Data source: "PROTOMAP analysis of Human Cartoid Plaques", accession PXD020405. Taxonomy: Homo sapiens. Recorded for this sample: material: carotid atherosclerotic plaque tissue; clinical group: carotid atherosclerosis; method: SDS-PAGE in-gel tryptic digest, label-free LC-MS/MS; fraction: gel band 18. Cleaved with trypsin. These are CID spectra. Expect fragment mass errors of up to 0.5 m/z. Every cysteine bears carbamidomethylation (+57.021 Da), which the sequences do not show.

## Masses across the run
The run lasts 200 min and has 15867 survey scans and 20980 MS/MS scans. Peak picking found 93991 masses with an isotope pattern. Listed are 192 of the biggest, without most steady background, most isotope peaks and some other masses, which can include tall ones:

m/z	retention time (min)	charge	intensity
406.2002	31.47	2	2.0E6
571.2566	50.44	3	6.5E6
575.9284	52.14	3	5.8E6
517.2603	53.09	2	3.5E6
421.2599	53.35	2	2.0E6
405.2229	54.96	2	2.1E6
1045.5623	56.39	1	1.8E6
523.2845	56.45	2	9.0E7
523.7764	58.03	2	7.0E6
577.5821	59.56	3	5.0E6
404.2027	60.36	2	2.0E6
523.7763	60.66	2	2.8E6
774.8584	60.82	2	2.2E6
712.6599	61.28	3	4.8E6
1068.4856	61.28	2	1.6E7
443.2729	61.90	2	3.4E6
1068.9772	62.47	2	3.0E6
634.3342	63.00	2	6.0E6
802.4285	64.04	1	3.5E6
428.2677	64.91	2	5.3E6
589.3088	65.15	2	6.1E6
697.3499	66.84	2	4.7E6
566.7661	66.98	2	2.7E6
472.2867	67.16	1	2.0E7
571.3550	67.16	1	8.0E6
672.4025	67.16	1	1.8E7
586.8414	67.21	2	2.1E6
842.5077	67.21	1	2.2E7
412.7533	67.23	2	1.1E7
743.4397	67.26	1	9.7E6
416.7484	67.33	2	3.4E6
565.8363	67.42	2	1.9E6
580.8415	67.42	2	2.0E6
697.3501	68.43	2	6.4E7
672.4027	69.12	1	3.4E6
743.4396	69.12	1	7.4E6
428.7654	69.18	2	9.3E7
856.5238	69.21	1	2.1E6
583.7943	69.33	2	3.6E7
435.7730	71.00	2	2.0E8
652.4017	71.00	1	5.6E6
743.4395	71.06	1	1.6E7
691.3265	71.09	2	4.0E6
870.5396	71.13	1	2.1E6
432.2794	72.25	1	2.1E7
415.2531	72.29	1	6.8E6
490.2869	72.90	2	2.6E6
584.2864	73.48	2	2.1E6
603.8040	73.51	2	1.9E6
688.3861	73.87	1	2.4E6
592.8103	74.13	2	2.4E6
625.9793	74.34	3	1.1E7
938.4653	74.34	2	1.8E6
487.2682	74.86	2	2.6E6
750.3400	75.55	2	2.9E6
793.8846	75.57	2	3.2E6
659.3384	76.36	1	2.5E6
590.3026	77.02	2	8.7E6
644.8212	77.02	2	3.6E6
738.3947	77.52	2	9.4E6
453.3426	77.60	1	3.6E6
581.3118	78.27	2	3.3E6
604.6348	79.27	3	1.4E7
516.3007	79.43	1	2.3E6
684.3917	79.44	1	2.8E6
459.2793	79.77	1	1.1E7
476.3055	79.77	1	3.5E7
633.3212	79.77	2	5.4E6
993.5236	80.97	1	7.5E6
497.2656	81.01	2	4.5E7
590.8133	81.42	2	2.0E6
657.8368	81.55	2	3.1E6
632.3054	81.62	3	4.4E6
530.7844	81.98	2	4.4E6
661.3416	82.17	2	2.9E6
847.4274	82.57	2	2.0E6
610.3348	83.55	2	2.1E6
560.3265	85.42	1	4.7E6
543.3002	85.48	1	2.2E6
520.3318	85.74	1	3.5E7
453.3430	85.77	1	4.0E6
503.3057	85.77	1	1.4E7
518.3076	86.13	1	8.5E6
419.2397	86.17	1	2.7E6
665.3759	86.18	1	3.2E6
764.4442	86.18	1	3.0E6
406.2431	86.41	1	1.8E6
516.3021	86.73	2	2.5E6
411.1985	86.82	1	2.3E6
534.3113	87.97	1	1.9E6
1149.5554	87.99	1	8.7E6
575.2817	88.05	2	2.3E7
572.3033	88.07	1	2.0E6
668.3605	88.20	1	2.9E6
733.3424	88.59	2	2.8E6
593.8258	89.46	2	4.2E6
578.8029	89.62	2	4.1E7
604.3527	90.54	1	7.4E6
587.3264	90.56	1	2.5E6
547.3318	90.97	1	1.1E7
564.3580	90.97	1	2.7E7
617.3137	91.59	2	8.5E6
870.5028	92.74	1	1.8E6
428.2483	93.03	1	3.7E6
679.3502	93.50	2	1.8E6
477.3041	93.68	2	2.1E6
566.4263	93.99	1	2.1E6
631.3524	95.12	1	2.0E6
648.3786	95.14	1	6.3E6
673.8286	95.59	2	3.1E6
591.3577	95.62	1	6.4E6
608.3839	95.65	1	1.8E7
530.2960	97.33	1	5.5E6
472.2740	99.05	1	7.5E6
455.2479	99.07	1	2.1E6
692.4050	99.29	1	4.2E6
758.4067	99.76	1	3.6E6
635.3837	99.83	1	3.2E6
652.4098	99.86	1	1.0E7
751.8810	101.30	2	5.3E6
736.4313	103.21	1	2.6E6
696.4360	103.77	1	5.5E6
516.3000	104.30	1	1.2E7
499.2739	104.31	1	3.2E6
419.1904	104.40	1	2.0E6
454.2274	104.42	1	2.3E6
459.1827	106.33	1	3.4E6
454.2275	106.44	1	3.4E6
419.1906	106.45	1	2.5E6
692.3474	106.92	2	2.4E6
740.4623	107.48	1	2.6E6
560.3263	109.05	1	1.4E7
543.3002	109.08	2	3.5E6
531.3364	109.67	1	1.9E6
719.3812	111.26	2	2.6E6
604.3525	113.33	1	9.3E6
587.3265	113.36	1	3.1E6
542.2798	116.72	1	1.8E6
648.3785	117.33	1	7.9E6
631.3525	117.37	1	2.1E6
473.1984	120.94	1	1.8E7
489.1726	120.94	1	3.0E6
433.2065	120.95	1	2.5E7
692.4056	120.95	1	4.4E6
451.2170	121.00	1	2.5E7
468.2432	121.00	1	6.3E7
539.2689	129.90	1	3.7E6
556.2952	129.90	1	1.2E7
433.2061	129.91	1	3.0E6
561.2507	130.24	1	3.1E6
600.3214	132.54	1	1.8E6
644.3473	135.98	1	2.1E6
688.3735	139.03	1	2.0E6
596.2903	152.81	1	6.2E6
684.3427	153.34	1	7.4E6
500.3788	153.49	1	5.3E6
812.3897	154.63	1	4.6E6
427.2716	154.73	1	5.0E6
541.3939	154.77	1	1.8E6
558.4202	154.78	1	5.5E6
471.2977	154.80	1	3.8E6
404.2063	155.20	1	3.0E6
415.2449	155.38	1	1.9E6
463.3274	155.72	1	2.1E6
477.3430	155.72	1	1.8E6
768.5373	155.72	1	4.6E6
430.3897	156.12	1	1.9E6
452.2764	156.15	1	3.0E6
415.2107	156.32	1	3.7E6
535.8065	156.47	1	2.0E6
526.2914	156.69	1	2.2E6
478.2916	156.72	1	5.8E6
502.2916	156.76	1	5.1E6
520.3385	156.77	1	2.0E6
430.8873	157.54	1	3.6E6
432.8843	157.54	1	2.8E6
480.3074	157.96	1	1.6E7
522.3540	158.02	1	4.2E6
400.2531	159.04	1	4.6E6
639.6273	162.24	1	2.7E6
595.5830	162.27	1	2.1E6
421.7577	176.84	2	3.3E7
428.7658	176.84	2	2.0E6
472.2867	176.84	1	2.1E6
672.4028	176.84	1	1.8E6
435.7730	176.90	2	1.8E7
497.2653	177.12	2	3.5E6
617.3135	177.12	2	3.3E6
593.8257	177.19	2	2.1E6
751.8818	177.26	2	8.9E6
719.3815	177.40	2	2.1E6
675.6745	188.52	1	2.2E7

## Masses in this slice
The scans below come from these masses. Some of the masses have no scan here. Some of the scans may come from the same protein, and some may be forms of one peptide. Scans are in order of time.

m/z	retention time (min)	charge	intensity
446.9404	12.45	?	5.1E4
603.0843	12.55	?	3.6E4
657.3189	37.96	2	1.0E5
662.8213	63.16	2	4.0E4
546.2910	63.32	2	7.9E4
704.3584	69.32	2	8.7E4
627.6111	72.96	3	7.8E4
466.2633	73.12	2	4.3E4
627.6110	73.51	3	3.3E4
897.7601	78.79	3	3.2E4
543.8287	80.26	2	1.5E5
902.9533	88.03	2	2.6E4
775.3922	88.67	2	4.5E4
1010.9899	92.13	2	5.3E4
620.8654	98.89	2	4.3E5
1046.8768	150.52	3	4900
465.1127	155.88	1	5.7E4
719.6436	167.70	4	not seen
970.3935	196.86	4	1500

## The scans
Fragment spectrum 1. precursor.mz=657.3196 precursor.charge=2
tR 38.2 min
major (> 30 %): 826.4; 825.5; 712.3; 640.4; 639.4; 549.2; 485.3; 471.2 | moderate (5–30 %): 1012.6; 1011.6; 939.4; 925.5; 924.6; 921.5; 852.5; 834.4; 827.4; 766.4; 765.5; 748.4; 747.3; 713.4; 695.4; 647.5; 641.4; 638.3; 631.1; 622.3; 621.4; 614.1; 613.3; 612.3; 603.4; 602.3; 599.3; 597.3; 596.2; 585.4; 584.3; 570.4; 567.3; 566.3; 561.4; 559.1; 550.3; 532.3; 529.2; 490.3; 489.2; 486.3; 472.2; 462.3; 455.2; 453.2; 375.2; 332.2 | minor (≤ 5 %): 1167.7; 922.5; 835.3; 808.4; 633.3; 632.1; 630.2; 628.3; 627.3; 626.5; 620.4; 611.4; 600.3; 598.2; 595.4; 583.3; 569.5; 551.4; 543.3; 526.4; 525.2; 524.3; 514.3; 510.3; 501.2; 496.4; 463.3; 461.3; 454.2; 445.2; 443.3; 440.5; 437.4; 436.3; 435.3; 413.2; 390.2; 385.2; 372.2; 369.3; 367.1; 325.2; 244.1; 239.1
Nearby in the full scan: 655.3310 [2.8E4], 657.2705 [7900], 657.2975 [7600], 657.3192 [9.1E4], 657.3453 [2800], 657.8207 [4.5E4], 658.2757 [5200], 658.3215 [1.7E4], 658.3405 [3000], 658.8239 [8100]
Best hit: SSQSVLYSSNNK (secure, 99%)
From: Immunoglobulin kappa variable 4-1 (IGKV4-1, P06312)
Marked peaks:
| m/z | ion |
|---|---|
| 375.2 | y3+ |
| 462.3 | y4+ |
| 549.2 | y5+ |
| 712.3 | y6+ |
| 825.5 | y7+ |
| 924.6 | y8+ |
| 1011.6 | y9+ |
| 570.4 | y10++ |
| 390.2 | b4+ |
| 489.2 | b5+ |
| 602.3 | b6+ |
| 765.5 | b7+ |
| 852.5 | b8+ |
| 939.4 | b9+ |
| 1167.7 | b11+ |
| 244.1 | y2-NH3+ |
| 445.2 | y4-NH3+ |
| 532.3 | y5-NH3+ |
| 808.4 | y7-NH3+ |
| 561.4 | y10-H2O++ |
| 372.2 | b4-H2O+ |
| 471.2 | b5-H2O+ |
| 584.3 | b6-H2O+ |
| 747.3 | b7-H2O+ |
| 834.4 | b8-H2O+ |
| 921.5 | b9-H2O+ |
| 461.3 | a5+ |
| 463.3 | y4+ 13C |
| 490.3 | b5+ 13C |
| 550.3 | y5+ 13C |
| 585.4 | b6-H2O+ 13C |
| 603.4 | b6+ 13C |
| 713.4 | y6+ 13C |
| 766.4 | b7+ 13C |
| 826.4 | y7+ 13C |
| 925.5 | y8+ 13C |
| 1012.6 | y9+ 13C |

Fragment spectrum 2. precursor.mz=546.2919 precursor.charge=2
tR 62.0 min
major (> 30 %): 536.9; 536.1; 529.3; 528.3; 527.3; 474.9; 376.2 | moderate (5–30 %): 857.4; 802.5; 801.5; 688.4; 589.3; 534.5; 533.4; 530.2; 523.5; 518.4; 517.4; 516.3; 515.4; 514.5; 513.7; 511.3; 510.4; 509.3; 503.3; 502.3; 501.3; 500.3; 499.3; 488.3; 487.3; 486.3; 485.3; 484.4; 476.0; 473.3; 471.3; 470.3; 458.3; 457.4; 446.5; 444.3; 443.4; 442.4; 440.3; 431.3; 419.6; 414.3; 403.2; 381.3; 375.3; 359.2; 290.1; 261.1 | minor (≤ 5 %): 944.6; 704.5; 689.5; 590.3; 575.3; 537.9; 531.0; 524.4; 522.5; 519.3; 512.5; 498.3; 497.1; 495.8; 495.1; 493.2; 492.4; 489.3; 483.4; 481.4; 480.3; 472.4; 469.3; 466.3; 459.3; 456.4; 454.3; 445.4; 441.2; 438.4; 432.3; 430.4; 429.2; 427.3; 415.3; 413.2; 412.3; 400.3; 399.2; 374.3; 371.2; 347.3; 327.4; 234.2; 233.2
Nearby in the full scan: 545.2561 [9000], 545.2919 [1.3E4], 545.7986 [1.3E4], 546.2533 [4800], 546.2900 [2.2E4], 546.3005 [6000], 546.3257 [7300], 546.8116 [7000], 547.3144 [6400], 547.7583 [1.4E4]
Best hit: AAM[+15.9949]IVNQ[+0.9840]LSK (outside chance, 25%); or AAM[+15.9949]IVN[+0.9840]QLSK (outside chance, 25%); or AAM[+15.9949]IVNQLSK at M+1 (outside chance, 15%)
From: Junction plakoglobin (JUP, P14923), if the peptide is right
Marked peaks for the leading candidate:
| m/z | ion |
|---|---|
| 234.2 | y2+ |
| 347.3 | y3+ |
| 290.1 | b3+ |
| 403.2 | b4+ |
| 502.3 | b5+ |
| 503.3 | b5+ 13C |

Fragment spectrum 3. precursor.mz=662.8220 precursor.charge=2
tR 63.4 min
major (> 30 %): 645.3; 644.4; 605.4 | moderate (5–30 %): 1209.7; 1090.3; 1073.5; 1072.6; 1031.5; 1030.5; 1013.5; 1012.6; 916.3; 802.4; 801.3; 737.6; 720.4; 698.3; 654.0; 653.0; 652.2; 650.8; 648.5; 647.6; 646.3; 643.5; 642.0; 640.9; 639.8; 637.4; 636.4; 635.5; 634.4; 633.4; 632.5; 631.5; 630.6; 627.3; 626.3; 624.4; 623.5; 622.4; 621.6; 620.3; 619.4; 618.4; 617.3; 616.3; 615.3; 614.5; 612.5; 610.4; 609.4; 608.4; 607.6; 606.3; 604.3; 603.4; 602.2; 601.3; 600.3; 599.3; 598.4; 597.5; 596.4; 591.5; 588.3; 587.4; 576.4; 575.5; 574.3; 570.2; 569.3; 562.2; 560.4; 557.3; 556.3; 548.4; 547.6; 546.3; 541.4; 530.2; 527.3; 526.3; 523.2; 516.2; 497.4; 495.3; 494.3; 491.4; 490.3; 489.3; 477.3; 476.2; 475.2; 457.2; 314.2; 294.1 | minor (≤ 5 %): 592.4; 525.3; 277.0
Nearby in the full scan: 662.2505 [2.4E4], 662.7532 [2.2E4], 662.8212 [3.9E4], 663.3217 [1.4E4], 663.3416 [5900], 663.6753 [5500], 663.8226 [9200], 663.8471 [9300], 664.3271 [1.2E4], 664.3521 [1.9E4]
Best hit: EAISSVQNSSSSK at M+1 (probable, 85%)
Marked peaks:
| m/z | ion |
|---|---|
| 609.4 | y6+ |
| 314.2 | b3+ |
| 587.4 | b6+ |
| 916.3 | b9+ |
| 569.3 | b6-H2O+ |
| 698.3 | b7-NH3+ |
| 1072.6 | b11-H2O+ |
| 610.4 | y6+ 13C |

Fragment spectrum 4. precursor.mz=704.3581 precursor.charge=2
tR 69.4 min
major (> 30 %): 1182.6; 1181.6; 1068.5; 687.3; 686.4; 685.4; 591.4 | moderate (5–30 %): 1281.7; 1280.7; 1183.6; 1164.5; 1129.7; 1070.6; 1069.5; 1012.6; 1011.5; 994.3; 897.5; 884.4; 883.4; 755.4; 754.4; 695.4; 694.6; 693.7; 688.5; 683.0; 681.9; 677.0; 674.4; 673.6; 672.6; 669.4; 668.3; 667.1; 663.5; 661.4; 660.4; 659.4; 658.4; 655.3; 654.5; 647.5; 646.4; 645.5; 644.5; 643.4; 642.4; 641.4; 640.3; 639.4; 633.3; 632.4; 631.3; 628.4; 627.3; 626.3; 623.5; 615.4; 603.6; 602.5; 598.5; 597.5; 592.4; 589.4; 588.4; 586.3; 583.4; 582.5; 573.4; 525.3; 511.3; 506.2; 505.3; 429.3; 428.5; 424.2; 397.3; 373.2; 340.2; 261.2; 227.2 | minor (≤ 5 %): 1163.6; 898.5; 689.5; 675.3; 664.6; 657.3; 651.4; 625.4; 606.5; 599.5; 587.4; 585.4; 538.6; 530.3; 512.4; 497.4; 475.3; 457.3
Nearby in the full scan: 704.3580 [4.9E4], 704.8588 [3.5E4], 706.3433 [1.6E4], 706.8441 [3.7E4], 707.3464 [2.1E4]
Best hit: no peptide assigned

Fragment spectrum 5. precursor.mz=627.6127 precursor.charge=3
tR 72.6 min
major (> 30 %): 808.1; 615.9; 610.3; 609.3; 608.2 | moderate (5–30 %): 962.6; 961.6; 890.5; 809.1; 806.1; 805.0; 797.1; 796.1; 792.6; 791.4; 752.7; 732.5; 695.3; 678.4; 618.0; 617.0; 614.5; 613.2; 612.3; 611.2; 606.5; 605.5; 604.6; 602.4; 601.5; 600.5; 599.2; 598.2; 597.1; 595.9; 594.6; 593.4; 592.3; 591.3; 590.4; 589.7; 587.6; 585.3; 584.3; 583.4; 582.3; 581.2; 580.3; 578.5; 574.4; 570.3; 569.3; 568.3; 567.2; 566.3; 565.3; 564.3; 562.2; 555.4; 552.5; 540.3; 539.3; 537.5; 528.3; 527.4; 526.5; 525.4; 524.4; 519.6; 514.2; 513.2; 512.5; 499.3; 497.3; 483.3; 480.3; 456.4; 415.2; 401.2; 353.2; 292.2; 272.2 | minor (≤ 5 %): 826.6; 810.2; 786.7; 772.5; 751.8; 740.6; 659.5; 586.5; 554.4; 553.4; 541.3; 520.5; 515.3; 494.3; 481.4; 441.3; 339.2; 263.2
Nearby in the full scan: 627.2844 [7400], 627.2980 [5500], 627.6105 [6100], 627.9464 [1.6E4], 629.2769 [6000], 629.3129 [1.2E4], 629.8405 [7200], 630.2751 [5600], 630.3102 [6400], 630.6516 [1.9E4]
Best hit: FDHVITNM[+15.9949]N[+0.9840]NNYEPR (outside chance, 30%); or FDHVITN[+0.9840]M[+15.9949]NNNYEPR (outside chance, 15%); or FDHVITNM[+15.9949]NN[+0.9840]NYEPR (outside chance, 5%)
From: Complement C1q subcomponent subunit B (C1QB, P02746), if the peptide is right
Marked peaks for the leading candidate:
| m/z | ion |
|---|---|
| 272.2 | y2+ |
| 401.2 | y3+ |
| 564.3 | y4+ |
| 678.4 | y5+ |
| 263.2 | b2+ |
| 499.3 | b4+ |

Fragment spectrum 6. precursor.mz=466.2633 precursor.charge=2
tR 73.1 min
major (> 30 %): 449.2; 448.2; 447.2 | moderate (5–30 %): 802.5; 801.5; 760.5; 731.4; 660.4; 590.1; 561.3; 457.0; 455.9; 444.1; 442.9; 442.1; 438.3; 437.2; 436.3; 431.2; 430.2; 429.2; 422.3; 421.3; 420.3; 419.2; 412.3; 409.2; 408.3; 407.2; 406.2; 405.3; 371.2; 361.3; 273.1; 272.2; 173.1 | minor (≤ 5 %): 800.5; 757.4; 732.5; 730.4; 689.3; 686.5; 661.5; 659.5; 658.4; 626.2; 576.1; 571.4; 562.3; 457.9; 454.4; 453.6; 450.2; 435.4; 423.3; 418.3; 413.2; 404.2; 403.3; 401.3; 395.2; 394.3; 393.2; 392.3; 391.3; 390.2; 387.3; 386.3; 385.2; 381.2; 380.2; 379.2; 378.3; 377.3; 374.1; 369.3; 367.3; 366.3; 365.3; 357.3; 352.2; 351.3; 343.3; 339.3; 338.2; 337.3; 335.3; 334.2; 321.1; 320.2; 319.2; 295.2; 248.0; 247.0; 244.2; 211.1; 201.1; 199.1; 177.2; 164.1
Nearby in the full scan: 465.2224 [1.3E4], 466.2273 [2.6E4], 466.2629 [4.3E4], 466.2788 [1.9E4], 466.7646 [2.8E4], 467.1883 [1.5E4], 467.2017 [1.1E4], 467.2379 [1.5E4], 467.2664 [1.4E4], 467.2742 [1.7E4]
Best hit: SLAVSLGER (favoured, 70%); or SLAVLSGER (outside chance, 5%)
From: Immunoglobulin kappa variable 4-1 (IGKV4-1, P06312), if the peptide is right
Marked peaks for the leading candidate:
| m/z | ion |
|---|---|
| 361.3 | y3+ |
| 561.3 | y5+ |
| 660.4 | y6+ |
| 731.4 | y7+ |
| 201.1 | b2+ |
| 272.2 | b3+ |
| 371.2 | b4+ |
| 571.4 | b6+ |
| 757.4 | b8+ |
| 173.1 | a2+ |
| 244.2 | a3+ |
| 430.2 | a5+ |
| 562.3 | y5+ 13C |
| 661.5 | y6+ 13C |
| 732.5 | y7+ 13C |

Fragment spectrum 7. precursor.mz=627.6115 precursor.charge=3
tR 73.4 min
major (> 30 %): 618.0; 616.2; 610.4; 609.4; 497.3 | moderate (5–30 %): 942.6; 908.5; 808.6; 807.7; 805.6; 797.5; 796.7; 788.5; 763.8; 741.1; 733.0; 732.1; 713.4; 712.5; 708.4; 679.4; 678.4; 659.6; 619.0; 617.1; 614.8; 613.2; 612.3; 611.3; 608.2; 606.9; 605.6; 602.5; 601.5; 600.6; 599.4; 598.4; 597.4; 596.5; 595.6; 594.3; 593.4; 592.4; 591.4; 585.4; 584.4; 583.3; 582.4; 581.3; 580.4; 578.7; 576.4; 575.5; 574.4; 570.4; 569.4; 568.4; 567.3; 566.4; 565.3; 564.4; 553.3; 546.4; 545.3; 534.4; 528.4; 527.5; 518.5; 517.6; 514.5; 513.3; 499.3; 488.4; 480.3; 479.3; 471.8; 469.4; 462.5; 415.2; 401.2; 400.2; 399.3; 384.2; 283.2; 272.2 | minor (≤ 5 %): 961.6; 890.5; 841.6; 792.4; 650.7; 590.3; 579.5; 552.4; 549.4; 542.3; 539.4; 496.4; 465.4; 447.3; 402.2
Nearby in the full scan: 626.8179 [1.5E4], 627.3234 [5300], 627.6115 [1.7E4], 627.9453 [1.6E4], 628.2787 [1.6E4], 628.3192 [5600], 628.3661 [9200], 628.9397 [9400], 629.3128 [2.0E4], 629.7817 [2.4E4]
Best hit: FDHVITN[+0.9840]M[+15.9949]NNNYEPR (uncertain, 55%); or FDHVITNM[+15.9949]N[+0.9840]NNYEPR (uncertain, 40%)
From: Complement C1q subcomponent subunit B (C1QB, P02746)
Marked peaks for the leading candidate:
| m/z | ion |
|---|---|
| 272.2 | y2+ |
| 401.2 | y3+ |
| 564.4 | y4+ |
| 678.4 | y5+ |
| 792.4 | y6+ |
| 527.5 | y8++ |
| 499.3 | b4+ |
| 713.4 | b6+ |
| 545.3 | b9++ |
| 805.6 | b13++ |
| 384.2 | y3-NH3+ |

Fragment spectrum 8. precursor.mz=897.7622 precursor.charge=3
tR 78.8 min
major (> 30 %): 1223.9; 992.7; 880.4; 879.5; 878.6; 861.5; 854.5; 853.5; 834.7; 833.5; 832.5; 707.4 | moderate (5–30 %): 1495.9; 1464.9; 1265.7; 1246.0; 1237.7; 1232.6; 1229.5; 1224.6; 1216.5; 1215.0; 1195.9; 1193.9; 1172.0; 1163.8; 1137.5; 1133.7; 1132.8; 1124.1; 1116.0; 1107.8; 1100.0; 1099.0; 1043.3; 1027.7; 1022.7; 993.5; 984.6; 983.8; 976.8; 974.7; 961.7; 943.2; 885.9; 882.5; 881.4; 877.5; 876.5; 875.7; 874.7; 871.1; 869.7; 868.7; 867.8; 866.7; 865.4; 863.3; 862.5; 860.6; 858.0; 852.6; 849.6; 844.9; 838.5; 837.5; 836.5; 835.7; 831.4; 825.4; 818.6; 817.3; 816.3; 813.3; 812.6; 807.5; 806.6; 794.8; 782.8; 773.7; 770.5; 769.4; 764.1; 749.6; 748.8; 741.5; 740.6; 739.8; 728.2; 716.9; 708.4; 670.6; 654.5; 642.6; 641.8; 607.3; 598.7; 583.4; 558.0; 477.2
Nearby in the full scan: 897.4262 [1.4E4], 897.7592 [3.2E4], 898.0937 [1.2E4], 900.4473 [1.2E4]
Best hit: not identified

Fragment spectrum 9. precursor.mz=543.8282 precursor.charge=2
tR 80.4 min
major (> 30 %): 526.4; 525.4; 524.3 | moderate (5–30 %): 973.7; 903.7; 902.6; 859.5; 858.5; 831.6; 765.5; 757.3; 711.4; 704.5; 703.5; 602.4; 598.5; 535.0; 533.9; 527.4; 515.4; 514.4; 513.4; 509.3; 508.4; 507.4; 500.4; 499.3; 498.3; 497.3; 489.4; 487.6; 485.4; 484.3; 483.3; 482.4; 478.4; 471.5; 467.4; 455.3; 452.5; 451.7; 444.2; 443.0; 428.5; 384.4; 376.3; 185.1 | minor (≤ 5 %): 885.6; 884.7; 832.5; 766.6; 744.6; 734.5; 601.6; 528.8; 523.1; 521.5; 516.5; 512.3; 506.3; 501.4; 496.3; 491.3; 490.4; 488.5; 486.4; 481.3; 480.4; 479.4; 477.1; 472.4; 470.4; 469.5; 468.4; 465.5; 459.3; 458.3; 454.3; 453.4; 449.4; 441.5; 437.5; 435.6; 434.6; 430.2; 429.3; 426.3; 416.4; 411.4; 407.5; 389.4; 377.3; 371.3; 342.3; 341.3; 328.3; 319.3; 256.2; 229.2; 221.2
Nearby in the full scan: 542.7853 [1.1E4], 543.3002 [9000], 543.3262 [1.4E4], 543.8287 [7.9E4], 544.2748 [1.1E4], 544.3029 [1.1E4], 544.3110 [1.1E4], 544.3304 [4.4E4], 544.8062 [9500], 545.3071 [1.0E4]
Best hit: IAAQTLLGTAK (secure, 99%)
From: Pyrroline-5-carboxylate reductase 3 (PYCR3, Q53H96)
Marked peaks:
| m/z | ion |
|---|---|
| 319.3 | y3+ |
| 376.3 | y4+ |
| 489.4 | y5+ |
| 602.4 | y6+ |
| 703.5 | y7+ |
| 831.6 | y8+ |
| 902.6 | y9+ |
| 451.7 | y9++ |
| 973.7 | y10+ |
| 185.1 | b2+ |
| 256.2 | b3+ |
| 384.4 | b4+ |
| 485.4 | b5+ |
| 598.5 | b6+ |
| 711.4 | b7+ |
| 443.0 | y9-H2O++ |
| 467.4 | b5-H2O+ |
| 535.0 | precursor-H2O++ |
| 377.3 | y4+ 13C |
| 486.4 | b5+ 13C |
| 490.4 | y5+ 13C |
| 704.5 | y7+ 13C |
| 832.5 | y8+ 13C |
| 903.7 | y9+ 13C |

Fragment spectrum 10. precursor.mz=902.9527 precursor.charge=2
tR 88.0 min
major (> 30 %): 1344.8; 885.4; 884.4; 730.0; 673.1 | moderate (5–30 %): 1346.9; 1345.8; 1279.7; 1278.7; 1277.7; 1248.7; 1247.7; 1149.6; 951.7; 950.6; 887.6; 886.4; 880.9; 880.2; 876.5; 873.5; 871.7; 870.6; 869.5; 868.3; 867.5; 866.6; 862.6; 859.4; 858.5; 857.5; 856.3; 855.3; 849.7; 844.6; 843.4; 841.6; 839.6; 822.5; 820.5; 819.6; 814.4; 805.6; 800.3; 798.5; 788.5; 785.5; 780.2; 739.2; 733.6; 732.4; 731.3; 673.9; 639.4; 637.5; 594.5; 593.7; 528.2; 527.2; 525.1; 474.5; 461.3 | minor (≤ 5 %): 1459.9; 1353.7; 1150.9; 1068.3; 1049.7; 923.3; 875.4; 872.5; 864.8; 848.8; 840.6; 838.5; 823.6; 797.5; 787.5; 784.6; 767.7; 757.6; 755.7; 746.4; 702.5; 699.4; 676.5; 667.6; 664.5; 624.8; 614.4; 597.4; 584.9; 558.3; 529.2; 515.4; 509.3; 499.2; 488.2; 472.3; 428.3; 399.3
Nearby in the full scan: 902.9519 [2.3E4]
Best hit: SCVNPPTVQNAYIVSR (secure, 99%)
From: Complement factor H (CFH, P08603)
Marked peaks:
| m/z | ion |
|---|---|
| 474.5 | y4+ |
| 822.5 | y7+ |
| 950.6 | y8+ |
| 1049.7 | y9+ |
| 1247.7 | y11+ |
| 1344.8 | y12+ |
| 673.1 | y12++ |
| 730.0 | y13++ |
| 461.3 | b4+ |
| 558.3 | b5+ |
| 855.3 | b8+ |
| 838.5 | b8-NH3+ |
| 823.6 | y7+ 13C |
| 951.7 | y8+ 13C |
| 1248.7 | y11+ 13C |
| 1345.8 | y12+ 13C |

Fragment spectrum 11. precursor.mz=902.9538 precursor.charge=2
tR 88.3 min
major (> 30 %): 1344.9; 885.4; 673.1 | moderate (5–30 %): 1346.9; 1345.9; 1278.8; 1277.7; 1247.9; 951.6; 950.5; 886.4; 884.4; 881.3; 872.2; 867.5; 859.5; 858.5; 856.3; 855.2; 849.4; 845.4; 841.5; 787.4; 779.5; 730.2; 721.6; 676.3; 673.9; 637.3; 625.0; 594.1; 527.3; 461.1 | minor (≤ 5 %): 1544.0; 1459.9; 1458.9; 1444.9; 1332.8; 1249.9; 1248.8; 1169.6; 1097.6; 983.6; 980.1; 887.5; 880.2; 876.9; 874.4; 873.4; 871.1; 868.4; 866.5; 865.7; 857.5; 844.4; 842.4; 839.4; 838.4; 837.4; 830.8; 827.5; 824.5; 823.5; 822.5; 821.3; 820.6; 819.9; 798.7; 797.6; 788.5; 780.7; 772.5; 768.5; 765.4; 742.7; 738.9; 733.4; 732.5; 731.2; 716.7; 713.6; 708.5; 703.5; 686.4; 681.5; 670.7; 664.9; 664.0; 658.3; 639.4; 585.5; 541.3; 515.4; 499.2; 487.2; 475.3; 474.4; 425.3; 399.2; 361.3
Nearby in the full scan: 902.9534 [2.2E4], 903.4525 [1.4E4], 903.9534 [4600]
The same precursor as scan 10 and at about the same time. The peaks in common include scan 10's b4+, b8+, y4+, y7+, y8+, y12+, y12++ and y13++.
Best hit: SCVNPPTVQNAYIVSR (secure, 99%)
From: Complement factor H (CFH, P08603)
Marked peaks:
| m/z | ion |
|---|---|
| 361.3 | y3+ |
| 474.4 | y4+ |
| 708.5 | y6+ |
| 822.5 | y7+ |
| 950.5 | y8+ |
| 1344.9 | y12+ |
| 673.1 | y12++ |
| 730.2 | y13++ |
| 779.5 | y14++ |
| 461.1 | b4+ |
| 855.2 | b8+ |
| 983.6 | b9+ |
| 541.3 | b5-NH3+ |
| 837.4 | b8-H2O+ |
| 637.3 | y5+ or b6-H2O+ |
| 823.5 | y7+ 13C |
| 856.3 | b8+ 13C |
| 951.6 | y8+ 13C |
| 1345.9 | y12+ 13C |

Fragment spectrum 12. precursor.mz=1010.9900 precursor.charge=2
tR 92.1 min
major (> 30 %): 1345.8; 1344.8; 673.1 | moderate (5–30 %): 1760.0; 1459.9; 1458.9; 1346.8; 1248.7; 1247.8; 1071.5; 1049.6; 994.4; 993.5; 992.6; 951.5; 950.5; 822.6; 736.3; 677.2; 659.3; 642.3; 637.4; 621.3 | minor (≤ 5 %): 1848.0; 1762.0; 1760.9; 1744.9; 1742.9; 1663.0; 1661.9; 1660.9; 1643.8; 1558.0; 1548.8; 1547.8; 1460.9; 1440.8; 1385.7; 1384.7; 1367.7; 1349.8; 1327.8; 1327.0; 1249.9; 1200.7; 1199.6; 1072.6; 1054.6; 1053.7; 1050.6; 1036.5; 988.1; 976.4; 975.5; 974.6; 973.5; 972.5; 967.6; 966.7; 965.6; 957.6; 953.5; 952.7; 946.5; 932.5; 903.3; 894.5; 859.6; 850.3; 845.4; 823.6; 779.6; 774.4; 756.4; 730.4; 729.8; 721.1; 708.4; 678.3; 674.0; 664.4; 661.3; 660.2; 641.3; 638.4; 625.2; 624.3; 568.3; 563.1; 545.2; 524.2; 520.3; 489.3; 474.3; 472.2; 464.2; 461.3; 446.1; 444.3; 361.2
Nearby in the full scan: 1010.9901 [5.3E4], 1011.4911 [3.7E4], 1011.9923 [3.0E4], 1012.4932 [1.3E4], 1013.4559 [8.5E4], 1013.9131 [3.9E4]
Against scan 11, the neutral mass is about 216.07 Da heavier. Recurring here: scan 11's y3+, y4+, y6+, y7+, y8+, y12+, y12++ and y14++. Shifted by that mass: scan 11's b4+ to 677.2 (b6+ here), b8+ to 1071.5 (b10+ here), b9+ to 1199.6 (b11+ here).
Best hit: DTSCVNPPTVQNAYIVSR (secure, 99%)
From: Complement factor H (CFH, P08603)
Marked peaks:
| m/z | ion |
|---|---|
| 361.2 | y3+ |
| 474.3 | y4+ |
| 637.4 | y5+ |
| 708.4 | y6+ |
| 822.6 | y7+ |
| 950.5 | y8+ |
| 1049.6 | y9+ |
| 1247.8 | y11+ |
| 1344.8 | y12+ |
| 673.1 | y12++ |
| 1458.9 | y13+ |
| 779.6 | y14++ |
| 859.6 | y15++ |
| 953.5 | y17++ |
| 464.2 | b4+ |
| 563.1 | b5+ |
| 677.2 | b6+ |
| 972.5 | b9+ |
| 1071.5 | b10+ |
| 1199.6 | b11+ |
| 1384.7 | b13+ |
| 1547.8 | b14+ |
| 1660.9 | b15+ |
| 1760.0 | b16+ |
| 1327.8 | y12-NH3+ |
| 545.2 | b5-H2O+ |
| 659.3 | b6-H2O+ |
| 1053.7 | b10-H2O+ |
| 1054.6 | b10-NH3+ |
| 1742.9 | b16-NH3+ |
| 638.4 | y5+ 13C |
| 678.3 | b6+ 13C |
| 823.6 | y7+ 13C |
| 951.5 | y8+ 13C |
| 973.5 | b9+ 13C |
| 1050.6 | y9+ 13C |
| 1072.6 | b10+ 13C |
| 1200.7 | b11+ 13C |
| 1248.7 | y11+ 13C |
| 1345.8 | y12+ 13C |
| 1459.9 | y13+ 13C |
| 1548.8 | b14+ 13C |
| 1661.9 | b15+ 13C |
| 1760.9 | b16+ 13C |

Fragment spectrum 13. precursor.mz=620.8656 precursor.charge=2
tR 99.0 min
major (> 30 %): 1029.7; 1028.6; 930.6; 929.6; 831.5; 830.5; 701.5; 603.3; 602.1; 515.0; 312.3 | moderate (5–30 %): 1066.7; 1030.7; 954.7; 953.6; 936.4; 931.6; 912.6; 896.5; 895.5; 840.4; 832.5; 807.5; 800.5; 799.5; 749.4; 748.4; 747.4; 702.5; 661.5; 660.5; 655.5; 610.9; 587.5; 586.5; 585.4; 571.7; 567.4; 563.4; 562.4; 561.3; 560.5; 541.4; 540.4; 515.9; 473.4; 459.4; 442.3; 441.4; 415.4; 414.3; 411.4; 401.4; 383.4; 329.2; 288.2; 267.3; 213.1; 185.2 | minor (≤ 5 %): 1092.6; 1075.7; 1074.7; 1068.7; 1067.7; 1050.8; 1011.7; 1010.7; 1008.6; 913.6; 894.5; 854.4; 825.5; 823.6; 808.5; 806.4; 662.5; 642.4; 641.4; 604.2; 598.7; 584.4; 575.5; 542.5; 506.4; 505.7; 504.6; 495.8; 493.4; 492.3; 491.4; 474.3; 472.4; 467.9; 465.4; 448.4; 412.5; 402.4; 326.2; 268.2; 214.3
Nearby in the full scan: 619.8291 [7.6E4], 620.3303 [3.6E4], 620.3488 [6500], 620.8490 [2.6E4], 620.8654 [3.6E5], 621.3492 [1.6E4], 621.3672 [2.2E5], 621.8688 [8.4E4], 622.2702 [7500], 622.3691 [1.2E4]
Best hit: RGNIVYIHIR (favoured, 80%); or RGNIVYHIIR (outside chance, 10%)
From: SANT and BTB domain regulator of class switch recombination (SANBR, Q6NSI8), if the peptide is right
Marked peaks for the leading candidate:
| m/z | ion |
|---|---|
| 288.2 | y2+ |
| 701.5 | y5+ |
| 800.5 | y6+ |
| 441.4 | b4+ |
| 540.4 | b5+ |
| 953.6 | b8+ |
| 1066.7 | b9+ |
| 799.5 | b7-NH3+ |
| 702.5 | y5+ 13C |
| 954.7 | b8+ 13C |

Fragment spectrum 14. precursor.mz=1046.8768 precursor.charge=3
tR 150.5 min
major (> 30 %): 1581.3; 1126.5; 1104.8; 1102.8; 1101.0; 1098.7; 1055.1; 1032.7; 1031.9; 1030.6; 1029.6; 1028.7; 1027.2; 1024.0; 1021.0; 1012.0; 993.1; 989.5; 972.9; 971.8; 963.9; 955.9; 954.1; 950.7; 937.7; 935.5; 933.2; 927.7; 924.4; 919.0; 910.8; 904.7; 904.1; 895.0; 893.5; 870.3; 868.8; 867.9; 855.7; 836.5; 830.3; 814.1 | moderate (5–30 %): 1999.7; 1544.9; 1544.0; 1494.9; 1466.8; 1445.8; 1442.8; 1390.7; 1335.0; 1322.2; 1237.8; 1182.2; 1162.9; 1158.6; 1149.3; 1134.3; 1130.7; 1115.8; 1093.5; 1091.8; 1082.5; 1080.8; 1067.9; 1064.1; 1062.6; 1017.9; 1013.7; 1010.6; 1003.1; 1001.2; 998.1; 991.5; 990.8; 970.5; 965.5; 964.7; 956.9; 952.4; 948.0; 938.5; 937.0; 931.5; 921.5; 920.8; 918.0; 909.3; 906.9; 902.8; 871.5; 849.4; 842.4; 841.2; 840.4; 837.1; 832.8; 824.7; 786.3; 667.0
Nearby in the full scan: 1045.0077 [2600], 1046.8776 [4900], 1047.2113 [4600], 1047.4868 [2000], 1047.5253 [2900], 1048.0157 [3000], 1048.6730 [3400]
Best hit: no reliable match

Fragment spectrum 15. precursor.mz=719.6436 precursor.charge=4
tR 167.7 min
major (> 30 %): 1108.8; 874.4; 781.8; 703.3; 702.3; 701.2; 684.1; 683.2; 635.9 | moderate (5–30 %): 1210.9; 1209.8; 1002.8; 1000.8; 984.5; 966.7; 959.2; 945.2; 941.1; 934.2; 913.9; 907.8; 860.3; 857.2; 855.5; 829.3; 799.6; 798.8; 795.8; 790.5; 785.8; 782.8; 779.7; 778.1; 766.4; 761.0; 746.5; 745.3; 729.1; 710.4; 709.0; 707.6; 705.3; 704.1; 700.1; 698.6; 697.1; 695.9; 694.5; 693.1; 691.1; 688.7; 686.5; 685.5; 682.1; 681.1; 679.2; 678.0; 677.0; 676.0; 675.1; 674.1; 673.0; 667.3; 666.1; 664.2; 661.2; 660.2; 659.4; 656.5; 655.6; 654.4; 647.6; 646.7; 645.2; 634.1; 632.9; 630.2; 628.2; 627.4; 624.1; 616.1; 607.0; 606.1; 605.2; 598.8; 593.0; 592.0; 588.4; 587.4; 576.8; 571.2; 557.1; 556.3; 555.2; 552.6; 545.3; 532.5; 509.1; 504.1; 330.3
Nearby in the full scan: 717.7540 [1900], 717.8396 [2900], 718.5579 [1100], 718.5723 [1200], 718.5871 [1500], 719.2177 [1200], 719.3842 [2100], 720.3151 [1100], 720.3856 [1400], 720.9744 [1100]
Best hit: unidentified

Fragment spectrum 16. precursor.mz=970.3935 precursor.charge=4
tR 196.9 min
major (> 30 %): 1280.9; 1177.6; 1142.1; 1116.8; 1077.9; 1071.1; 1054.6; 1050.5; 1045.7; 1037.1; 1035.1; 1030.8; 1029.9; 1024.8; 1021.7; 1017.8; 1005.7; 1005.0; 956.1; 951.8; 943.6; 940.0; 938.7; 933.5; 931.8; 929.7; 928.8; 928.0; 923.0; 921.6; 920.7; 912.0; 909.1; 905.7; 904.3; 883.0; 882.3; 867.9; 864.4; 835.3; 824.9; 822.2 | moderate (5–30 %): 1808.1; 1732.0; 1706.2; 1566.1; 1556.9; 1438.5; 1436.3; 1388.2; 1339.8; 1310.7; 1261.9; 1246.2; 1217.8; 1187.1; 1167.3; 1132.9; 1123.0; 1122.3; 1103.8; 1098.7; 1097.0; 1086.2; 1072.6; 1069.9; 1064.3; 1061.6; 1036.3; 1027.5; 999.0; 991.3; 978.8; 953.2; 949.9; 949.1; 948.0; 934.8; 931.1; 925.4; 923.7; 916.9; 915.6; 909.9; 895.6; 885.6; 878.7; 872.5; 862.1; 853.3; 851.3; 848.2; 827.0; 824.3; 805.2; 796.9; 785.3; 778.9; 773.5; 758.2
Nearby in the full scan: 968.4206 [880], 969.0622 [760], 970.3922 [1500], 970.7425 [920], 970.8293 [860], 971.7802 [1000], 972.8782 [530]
Best hit: none found

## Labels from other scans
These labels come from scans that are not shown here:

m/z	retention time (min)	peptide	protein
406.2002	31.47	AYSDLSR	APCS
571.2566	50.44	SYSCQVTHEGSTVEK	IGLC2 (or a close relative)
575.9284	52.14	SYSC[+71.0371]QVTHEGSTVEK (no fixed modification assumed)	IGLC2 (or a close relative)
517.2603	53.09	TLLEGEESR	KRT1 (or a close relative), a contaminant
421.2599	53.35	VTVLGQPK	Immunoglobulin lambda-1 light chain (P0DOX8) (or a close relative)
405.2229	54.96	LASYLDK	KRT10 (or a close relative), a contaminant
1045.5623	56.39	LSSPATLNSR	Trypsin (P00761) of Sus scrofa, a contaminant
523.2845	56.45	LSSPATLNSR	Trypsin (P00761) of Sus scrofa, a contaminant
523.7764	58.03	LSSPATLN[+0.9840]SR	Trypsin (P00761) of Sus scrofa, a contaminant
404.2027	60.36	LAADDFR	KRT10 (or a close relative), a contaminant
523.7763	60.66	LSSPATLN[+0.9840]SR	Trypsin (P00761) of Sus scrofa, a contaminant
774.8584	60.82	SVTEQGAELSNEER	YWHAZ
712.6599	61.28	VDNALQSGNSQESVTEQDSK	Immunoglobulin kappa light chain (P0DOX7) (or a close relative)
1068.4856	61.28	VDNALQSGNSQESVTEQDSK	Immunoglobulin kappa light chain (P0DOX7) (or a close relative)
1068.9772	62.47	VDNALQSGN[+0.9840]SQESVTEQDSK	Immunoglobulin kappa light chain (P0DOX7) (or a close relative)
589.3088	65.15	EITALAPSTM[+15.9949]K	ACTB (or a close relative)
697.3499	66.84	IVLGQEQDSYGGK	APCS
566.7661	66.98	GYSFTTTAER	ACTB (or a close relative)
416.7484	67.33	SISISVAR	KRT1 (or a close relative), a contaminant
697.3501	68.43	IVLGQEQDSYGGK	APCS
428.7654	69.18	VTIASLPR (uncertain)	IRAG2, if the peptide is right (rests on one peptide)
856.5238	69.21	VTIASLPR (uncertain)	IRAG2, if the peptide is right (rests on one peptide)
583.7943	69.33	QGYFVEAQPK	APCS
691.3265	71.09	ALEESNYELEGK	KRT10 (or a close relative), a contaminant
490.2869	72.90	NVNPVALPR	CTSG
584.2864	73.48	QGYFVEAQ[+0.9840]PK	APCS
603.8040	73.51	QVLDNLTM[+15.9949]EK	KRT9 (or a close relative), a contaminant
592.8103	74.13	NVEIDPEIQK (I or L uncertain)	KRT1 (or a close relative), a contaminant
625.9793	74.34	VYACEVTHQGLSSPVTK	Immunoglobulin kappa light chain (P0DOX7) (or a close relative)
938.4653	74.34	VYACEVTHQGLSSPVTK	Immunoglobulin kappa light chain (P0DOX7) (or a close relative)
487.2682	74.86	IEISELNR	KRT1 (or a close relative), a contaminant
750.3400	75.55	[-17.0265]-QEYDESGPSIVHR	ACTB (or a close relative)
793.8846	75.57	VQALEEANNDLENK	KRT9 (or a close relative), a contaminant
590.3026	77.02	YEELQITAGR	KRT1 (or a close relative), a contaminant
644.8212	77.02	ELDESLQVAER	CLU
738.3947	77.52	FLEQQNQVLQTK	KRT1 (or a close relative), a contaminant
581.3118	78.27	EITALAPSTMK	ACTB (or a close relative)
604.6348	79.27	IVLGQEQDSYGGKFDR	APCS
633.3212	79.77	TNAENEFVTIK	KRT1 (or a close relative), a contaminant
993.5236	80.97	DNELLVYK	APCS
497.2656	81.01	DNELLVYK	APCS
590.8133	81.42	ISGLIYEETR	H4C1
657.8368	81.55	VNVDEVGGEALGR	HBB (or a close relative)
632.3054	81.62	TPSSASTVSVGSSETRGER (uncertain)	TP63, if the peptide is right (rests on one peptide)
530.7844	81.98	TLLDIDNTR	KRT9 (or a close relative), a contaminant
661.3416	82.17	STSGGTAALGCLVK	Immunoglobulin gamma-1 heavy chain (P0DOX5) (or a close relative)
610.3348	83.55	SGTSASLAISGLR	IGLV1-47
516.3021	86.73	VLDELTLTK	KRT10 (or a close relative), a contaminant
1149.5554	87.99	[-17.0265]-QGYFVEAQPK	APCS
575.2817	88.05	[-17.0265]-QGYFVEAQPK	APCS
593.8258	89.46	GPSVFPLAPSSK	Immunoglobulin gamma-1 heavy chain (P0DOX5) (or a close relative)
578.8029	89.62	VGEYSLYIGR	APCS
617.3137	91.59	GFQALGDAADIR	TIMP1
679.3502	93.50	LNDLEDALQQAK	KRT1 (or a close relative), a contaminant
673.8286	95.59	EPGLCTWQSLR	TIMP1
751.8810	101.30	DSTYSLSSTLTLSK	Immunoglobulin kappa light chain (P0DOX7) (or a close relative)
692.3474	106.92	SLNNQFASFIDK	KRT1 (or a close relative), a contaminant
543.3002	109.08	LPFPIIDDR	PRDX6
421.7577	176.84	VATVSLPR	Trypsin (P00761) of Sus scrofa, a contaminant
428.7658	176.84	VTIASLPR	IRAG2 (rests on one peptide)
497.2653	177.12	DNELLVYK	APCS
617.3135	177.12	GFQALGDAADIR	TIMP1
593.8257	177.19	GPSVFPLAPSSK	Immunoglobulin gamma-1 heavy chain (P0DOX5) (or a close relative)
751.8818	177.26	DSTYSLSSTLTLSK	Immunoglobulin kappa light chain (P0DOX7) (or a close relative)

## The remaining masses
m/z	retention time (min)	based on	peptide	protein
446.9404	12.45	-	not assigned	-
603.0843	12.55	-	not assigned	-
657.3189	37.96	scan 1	SSQSVLYSSNNK	IGKV4-1
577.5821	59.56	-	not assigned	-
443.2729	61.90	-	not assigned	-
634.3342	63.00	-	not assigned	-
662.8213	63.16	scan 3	EAISSVQNSSSSK at M+1	-
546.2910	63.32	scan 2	AAM[+15.9949]IVNQ[+0.9840]LSK (only a guess)	JUP, if the peptide is right
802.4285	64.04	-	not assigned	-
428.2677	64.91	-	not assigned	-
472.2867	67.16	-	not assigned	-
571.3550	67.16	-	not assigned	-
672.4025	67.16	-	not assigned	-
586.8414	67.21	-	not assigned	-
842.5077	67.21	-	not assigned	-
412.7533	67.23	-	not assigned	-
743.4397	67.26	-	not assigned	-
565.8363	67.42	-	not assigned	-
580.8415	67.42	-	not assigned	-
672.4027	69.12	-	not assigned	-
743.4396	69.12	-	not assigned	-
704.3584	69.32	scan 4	not assigned	-
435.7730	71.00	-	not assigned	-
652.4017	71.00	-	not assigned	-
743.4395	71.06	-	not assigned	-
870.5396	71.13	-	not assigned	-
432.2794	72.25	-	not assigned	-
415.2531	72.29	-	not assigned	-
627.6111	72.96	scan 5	FDHVITNM[+15.9949]N[+0.9840]NNYEPR (only a guess)	C1QB, if the peptide is right
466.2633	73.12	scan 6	SLAVSLGER (uncertain)	IGKV4-1, if the peptide is right
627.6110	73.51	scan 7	FDHVITN[+0.9840]M[+15.9949]NNNYEPR (site uncertain)	C1QB
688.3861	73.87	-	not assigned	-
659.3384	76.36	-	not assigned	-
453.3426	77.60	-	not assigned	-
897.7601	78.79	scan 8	not assigned	-
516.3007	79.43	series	likely a PEG-type polymer or detergent, in a series 44.026 Da apart in neutral mass	-
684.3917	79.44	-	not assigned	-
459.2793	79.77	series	likely a PEG-type polymer or detergent, in a series 44.026 Da apart in neutral mass	-
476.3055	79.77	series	likely a PEG-type polymer or detergent, in a series 44.026 Da apart in neutral mass	-
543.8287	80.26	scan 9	IAAQTLLGTAK	PYCR3
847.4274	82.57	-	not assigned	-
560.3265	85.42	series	likely a PEG-type polymer or detergent, in a series 44.026 Da apart in neutral mass	-
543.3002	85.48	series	likely a PEG-type polymer or detergent, in a series 44.026 Da apart in neutral mass	-
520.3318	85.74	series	likely a PEG-type polymer or detergent, in a series 44.026 Da apart in neutral mass	-
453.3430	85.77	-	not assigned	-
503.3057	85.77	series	likely a PEG-type polymer or detergent, in a series 44.026 Da apart in neutral mass	-
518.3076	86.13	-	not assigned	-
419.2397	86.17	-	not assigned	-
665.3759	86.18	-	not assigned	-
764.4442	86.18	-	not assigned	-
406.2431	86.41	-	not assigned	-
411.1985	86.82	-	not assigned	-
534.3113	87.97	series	likely a PEG-type polymer or detergent, in a series 44.026 Da apart in neutral mass	-
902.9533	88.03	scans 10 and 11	SCVNPPTVQNAYIVSR	CFH
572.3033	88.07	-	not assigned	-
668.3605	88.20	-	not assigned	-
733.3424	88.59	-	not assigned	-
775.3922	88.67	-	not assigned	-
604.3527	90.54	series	likely a PEG-type polymer or detergent, in a series 44.026 Da apart in neutral mass	-
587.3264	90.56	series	likely a PEG-type polymer or detergent, in a series 44.026 Da apart in neutral mass	-
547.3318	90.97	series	likely a PEG-type polymer or detergent, in a series 44.026 Da apart in neutral mass	-
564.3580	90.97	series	likely a PEG-type polymer or detergent, in a series 44.026 Da apart in neutral mass	-
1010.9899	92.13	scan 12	DTSCVNPPTVQNAYIVSR	CFH
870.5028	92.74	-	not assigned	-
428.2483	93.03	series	likely a PEG-type polymer or detergent, in a series 44.026 Da apart in neutral mass	-
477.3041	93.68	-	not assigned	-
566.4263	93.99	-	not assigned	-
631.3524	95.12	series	likely a PEG-type polymer or detergent, in a series 44.026 Da apart in neutral mass	-
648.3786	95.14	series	likely a PEG-type polymer or detergent, in a series 44.026 Da apart in neutral mass	-
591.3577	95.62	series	likely a PEG-type polymer or detergent, in a series 44.026 Da apart in neutral mass	-
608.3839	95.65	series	likely a PEG-type polymer or detergent, in a series 44.026 Da apart in neutral mass	-
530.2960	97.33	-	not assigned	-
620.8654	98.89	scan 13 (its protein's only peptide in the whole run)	RGNIVYIHIR (uncertain)	SANBR, if the peptide is right (rests on one peptide)
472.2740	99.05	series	likely a PEG-type polymer or detergent, in a series 44.026 Da apart in neutral mass	-
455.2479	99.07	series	likely a PEG-type polymer or detergent, in a series 44.026 Da apart in neutral mass	-
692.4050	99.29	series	likely a PEG-type polymer or detergent, in a series 44.026 Da apart in neutral mass	-
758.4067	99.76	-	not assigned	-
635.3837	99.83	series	likely a PEG-type polymer or detergent, in a series 44.026 Da apart in neutral mass	-
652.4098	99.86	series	likely a PEG-type polymer or detergent, in a series 44.026 Da apart in neutral mass	-
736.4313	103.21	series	likely a PEG-type polymer or detergent, in a series 44.026 Da apart in neutral mass	-
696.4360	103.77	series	likely a PEG-type polymer or detergent, in a series 44.026 Da apart in neutral mass	-
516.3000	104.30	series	likely a PEG-type polymer or detergent, in a series 44.026 Da apart in neutral mass	-
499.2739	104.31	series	likely a PEG-type polymer or detergent, in a series 44.026 Da apart in neutral mass	-
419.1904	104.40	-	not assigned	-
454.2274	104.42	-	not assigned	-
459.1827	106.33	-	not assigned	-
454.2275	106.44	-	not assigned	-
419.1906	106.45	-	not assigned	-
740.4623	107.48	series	likely a PEG-type polymer or detergent, in a series 44.026 Da apart in neutral mass	-
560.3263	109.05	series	likely a PEG-type polymer or detergent, in a series 44.026 Da apart in neutral mass	-
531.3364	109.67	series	likely a PEG-type polymer or detergent, in a series 44.026 Da apart in neutral mass	-
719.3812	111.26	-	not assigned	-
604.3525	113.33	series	likely a PEG-type polymer or detergent, in a series 44.026 Da apart in neutral mass	-
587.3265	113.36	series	likely a PEG-type polymer or detergent, in a series 44.026 Da apart in neutral mass	-
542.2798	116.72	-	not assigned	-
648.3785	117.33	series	likely a PEG-type polymer or detergent, in a series 44.026 Da apart in neutral mass	-
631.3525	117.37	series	likely a PEG-type polymer or detergent, in a series 44.026 Da apart in neutral mass	-
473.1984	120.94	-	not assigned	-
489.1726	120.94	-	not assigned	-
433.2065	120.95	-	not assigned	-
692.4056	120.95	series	likely a PEG-type polymer or detergent, in a series 44.026 Da apart in neutral mass	-
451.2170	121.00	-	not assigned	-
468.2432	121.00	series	likely a PEG-type polymer or detergent, in a series 44.026 Da apart in neutral mass	-
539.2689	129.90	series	likely a PEG-type polymer or detergent, in a series 44.026 Da apart in neutral mass	-
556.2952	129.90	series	likely a PEG-type polymer or detergent, in a series 44.026 Da apart in neutral mass	-
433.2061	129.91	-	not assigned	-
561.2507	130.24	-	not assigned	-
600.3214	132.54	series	likely a PEG-type polymer or detergent, in a series 44.026 Da apart in neutral mass	-
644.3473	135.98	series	likely a PEG-type polymer or detergent, in a series 44.026 Da apart in neutral mass	-
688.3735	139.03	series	likely a PEG-type polymer or detergent, in a series 44.026 Da apart in neutral mass	-
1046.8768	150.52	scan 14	not assigned	-
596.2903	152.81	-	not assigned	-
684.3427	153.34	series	likely a PEG-type polymer or detergent, in a series 44.026 Da apart in neutral mass	-
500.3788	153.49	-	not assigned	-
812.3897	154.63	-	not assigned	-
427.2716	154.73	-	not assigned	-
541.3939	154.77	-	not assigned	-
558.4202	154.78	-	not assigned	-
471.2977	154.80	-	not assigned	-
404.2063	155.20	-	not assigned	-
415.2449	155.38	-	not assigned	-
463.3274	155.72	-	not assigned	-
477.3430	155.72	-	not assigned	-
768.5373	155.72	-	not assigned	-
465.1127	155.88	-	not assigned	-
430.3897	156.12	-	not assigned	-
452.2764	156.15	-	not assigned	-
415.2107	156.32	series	likely a PEG-type polymer or detergent, in a series 44.026 Da apart in neutral mass	-
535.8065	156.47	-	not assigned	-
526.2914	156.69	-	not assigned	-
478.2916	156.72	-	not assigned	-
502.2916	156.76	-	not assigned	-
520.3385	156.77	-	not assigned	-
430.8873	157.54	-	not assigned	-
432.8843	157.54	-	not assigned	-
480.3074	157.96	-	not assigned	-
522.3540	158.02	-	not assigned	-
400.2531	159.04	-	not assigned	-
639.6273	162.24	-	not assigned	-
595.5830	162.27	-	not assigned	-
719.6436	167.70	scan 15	not assigned	-
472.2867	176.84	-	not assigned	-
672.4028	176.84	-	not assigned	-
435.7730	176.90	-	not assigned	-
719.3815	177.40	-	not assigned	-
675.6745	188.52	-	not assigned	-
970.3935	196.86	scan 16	not assigned	-

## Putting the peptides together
- Scans 10, 11 and 12: 2 peptides of Complement factor H (CFH, P08603). These scans cover residues 1045-1062 of its 1231 residues.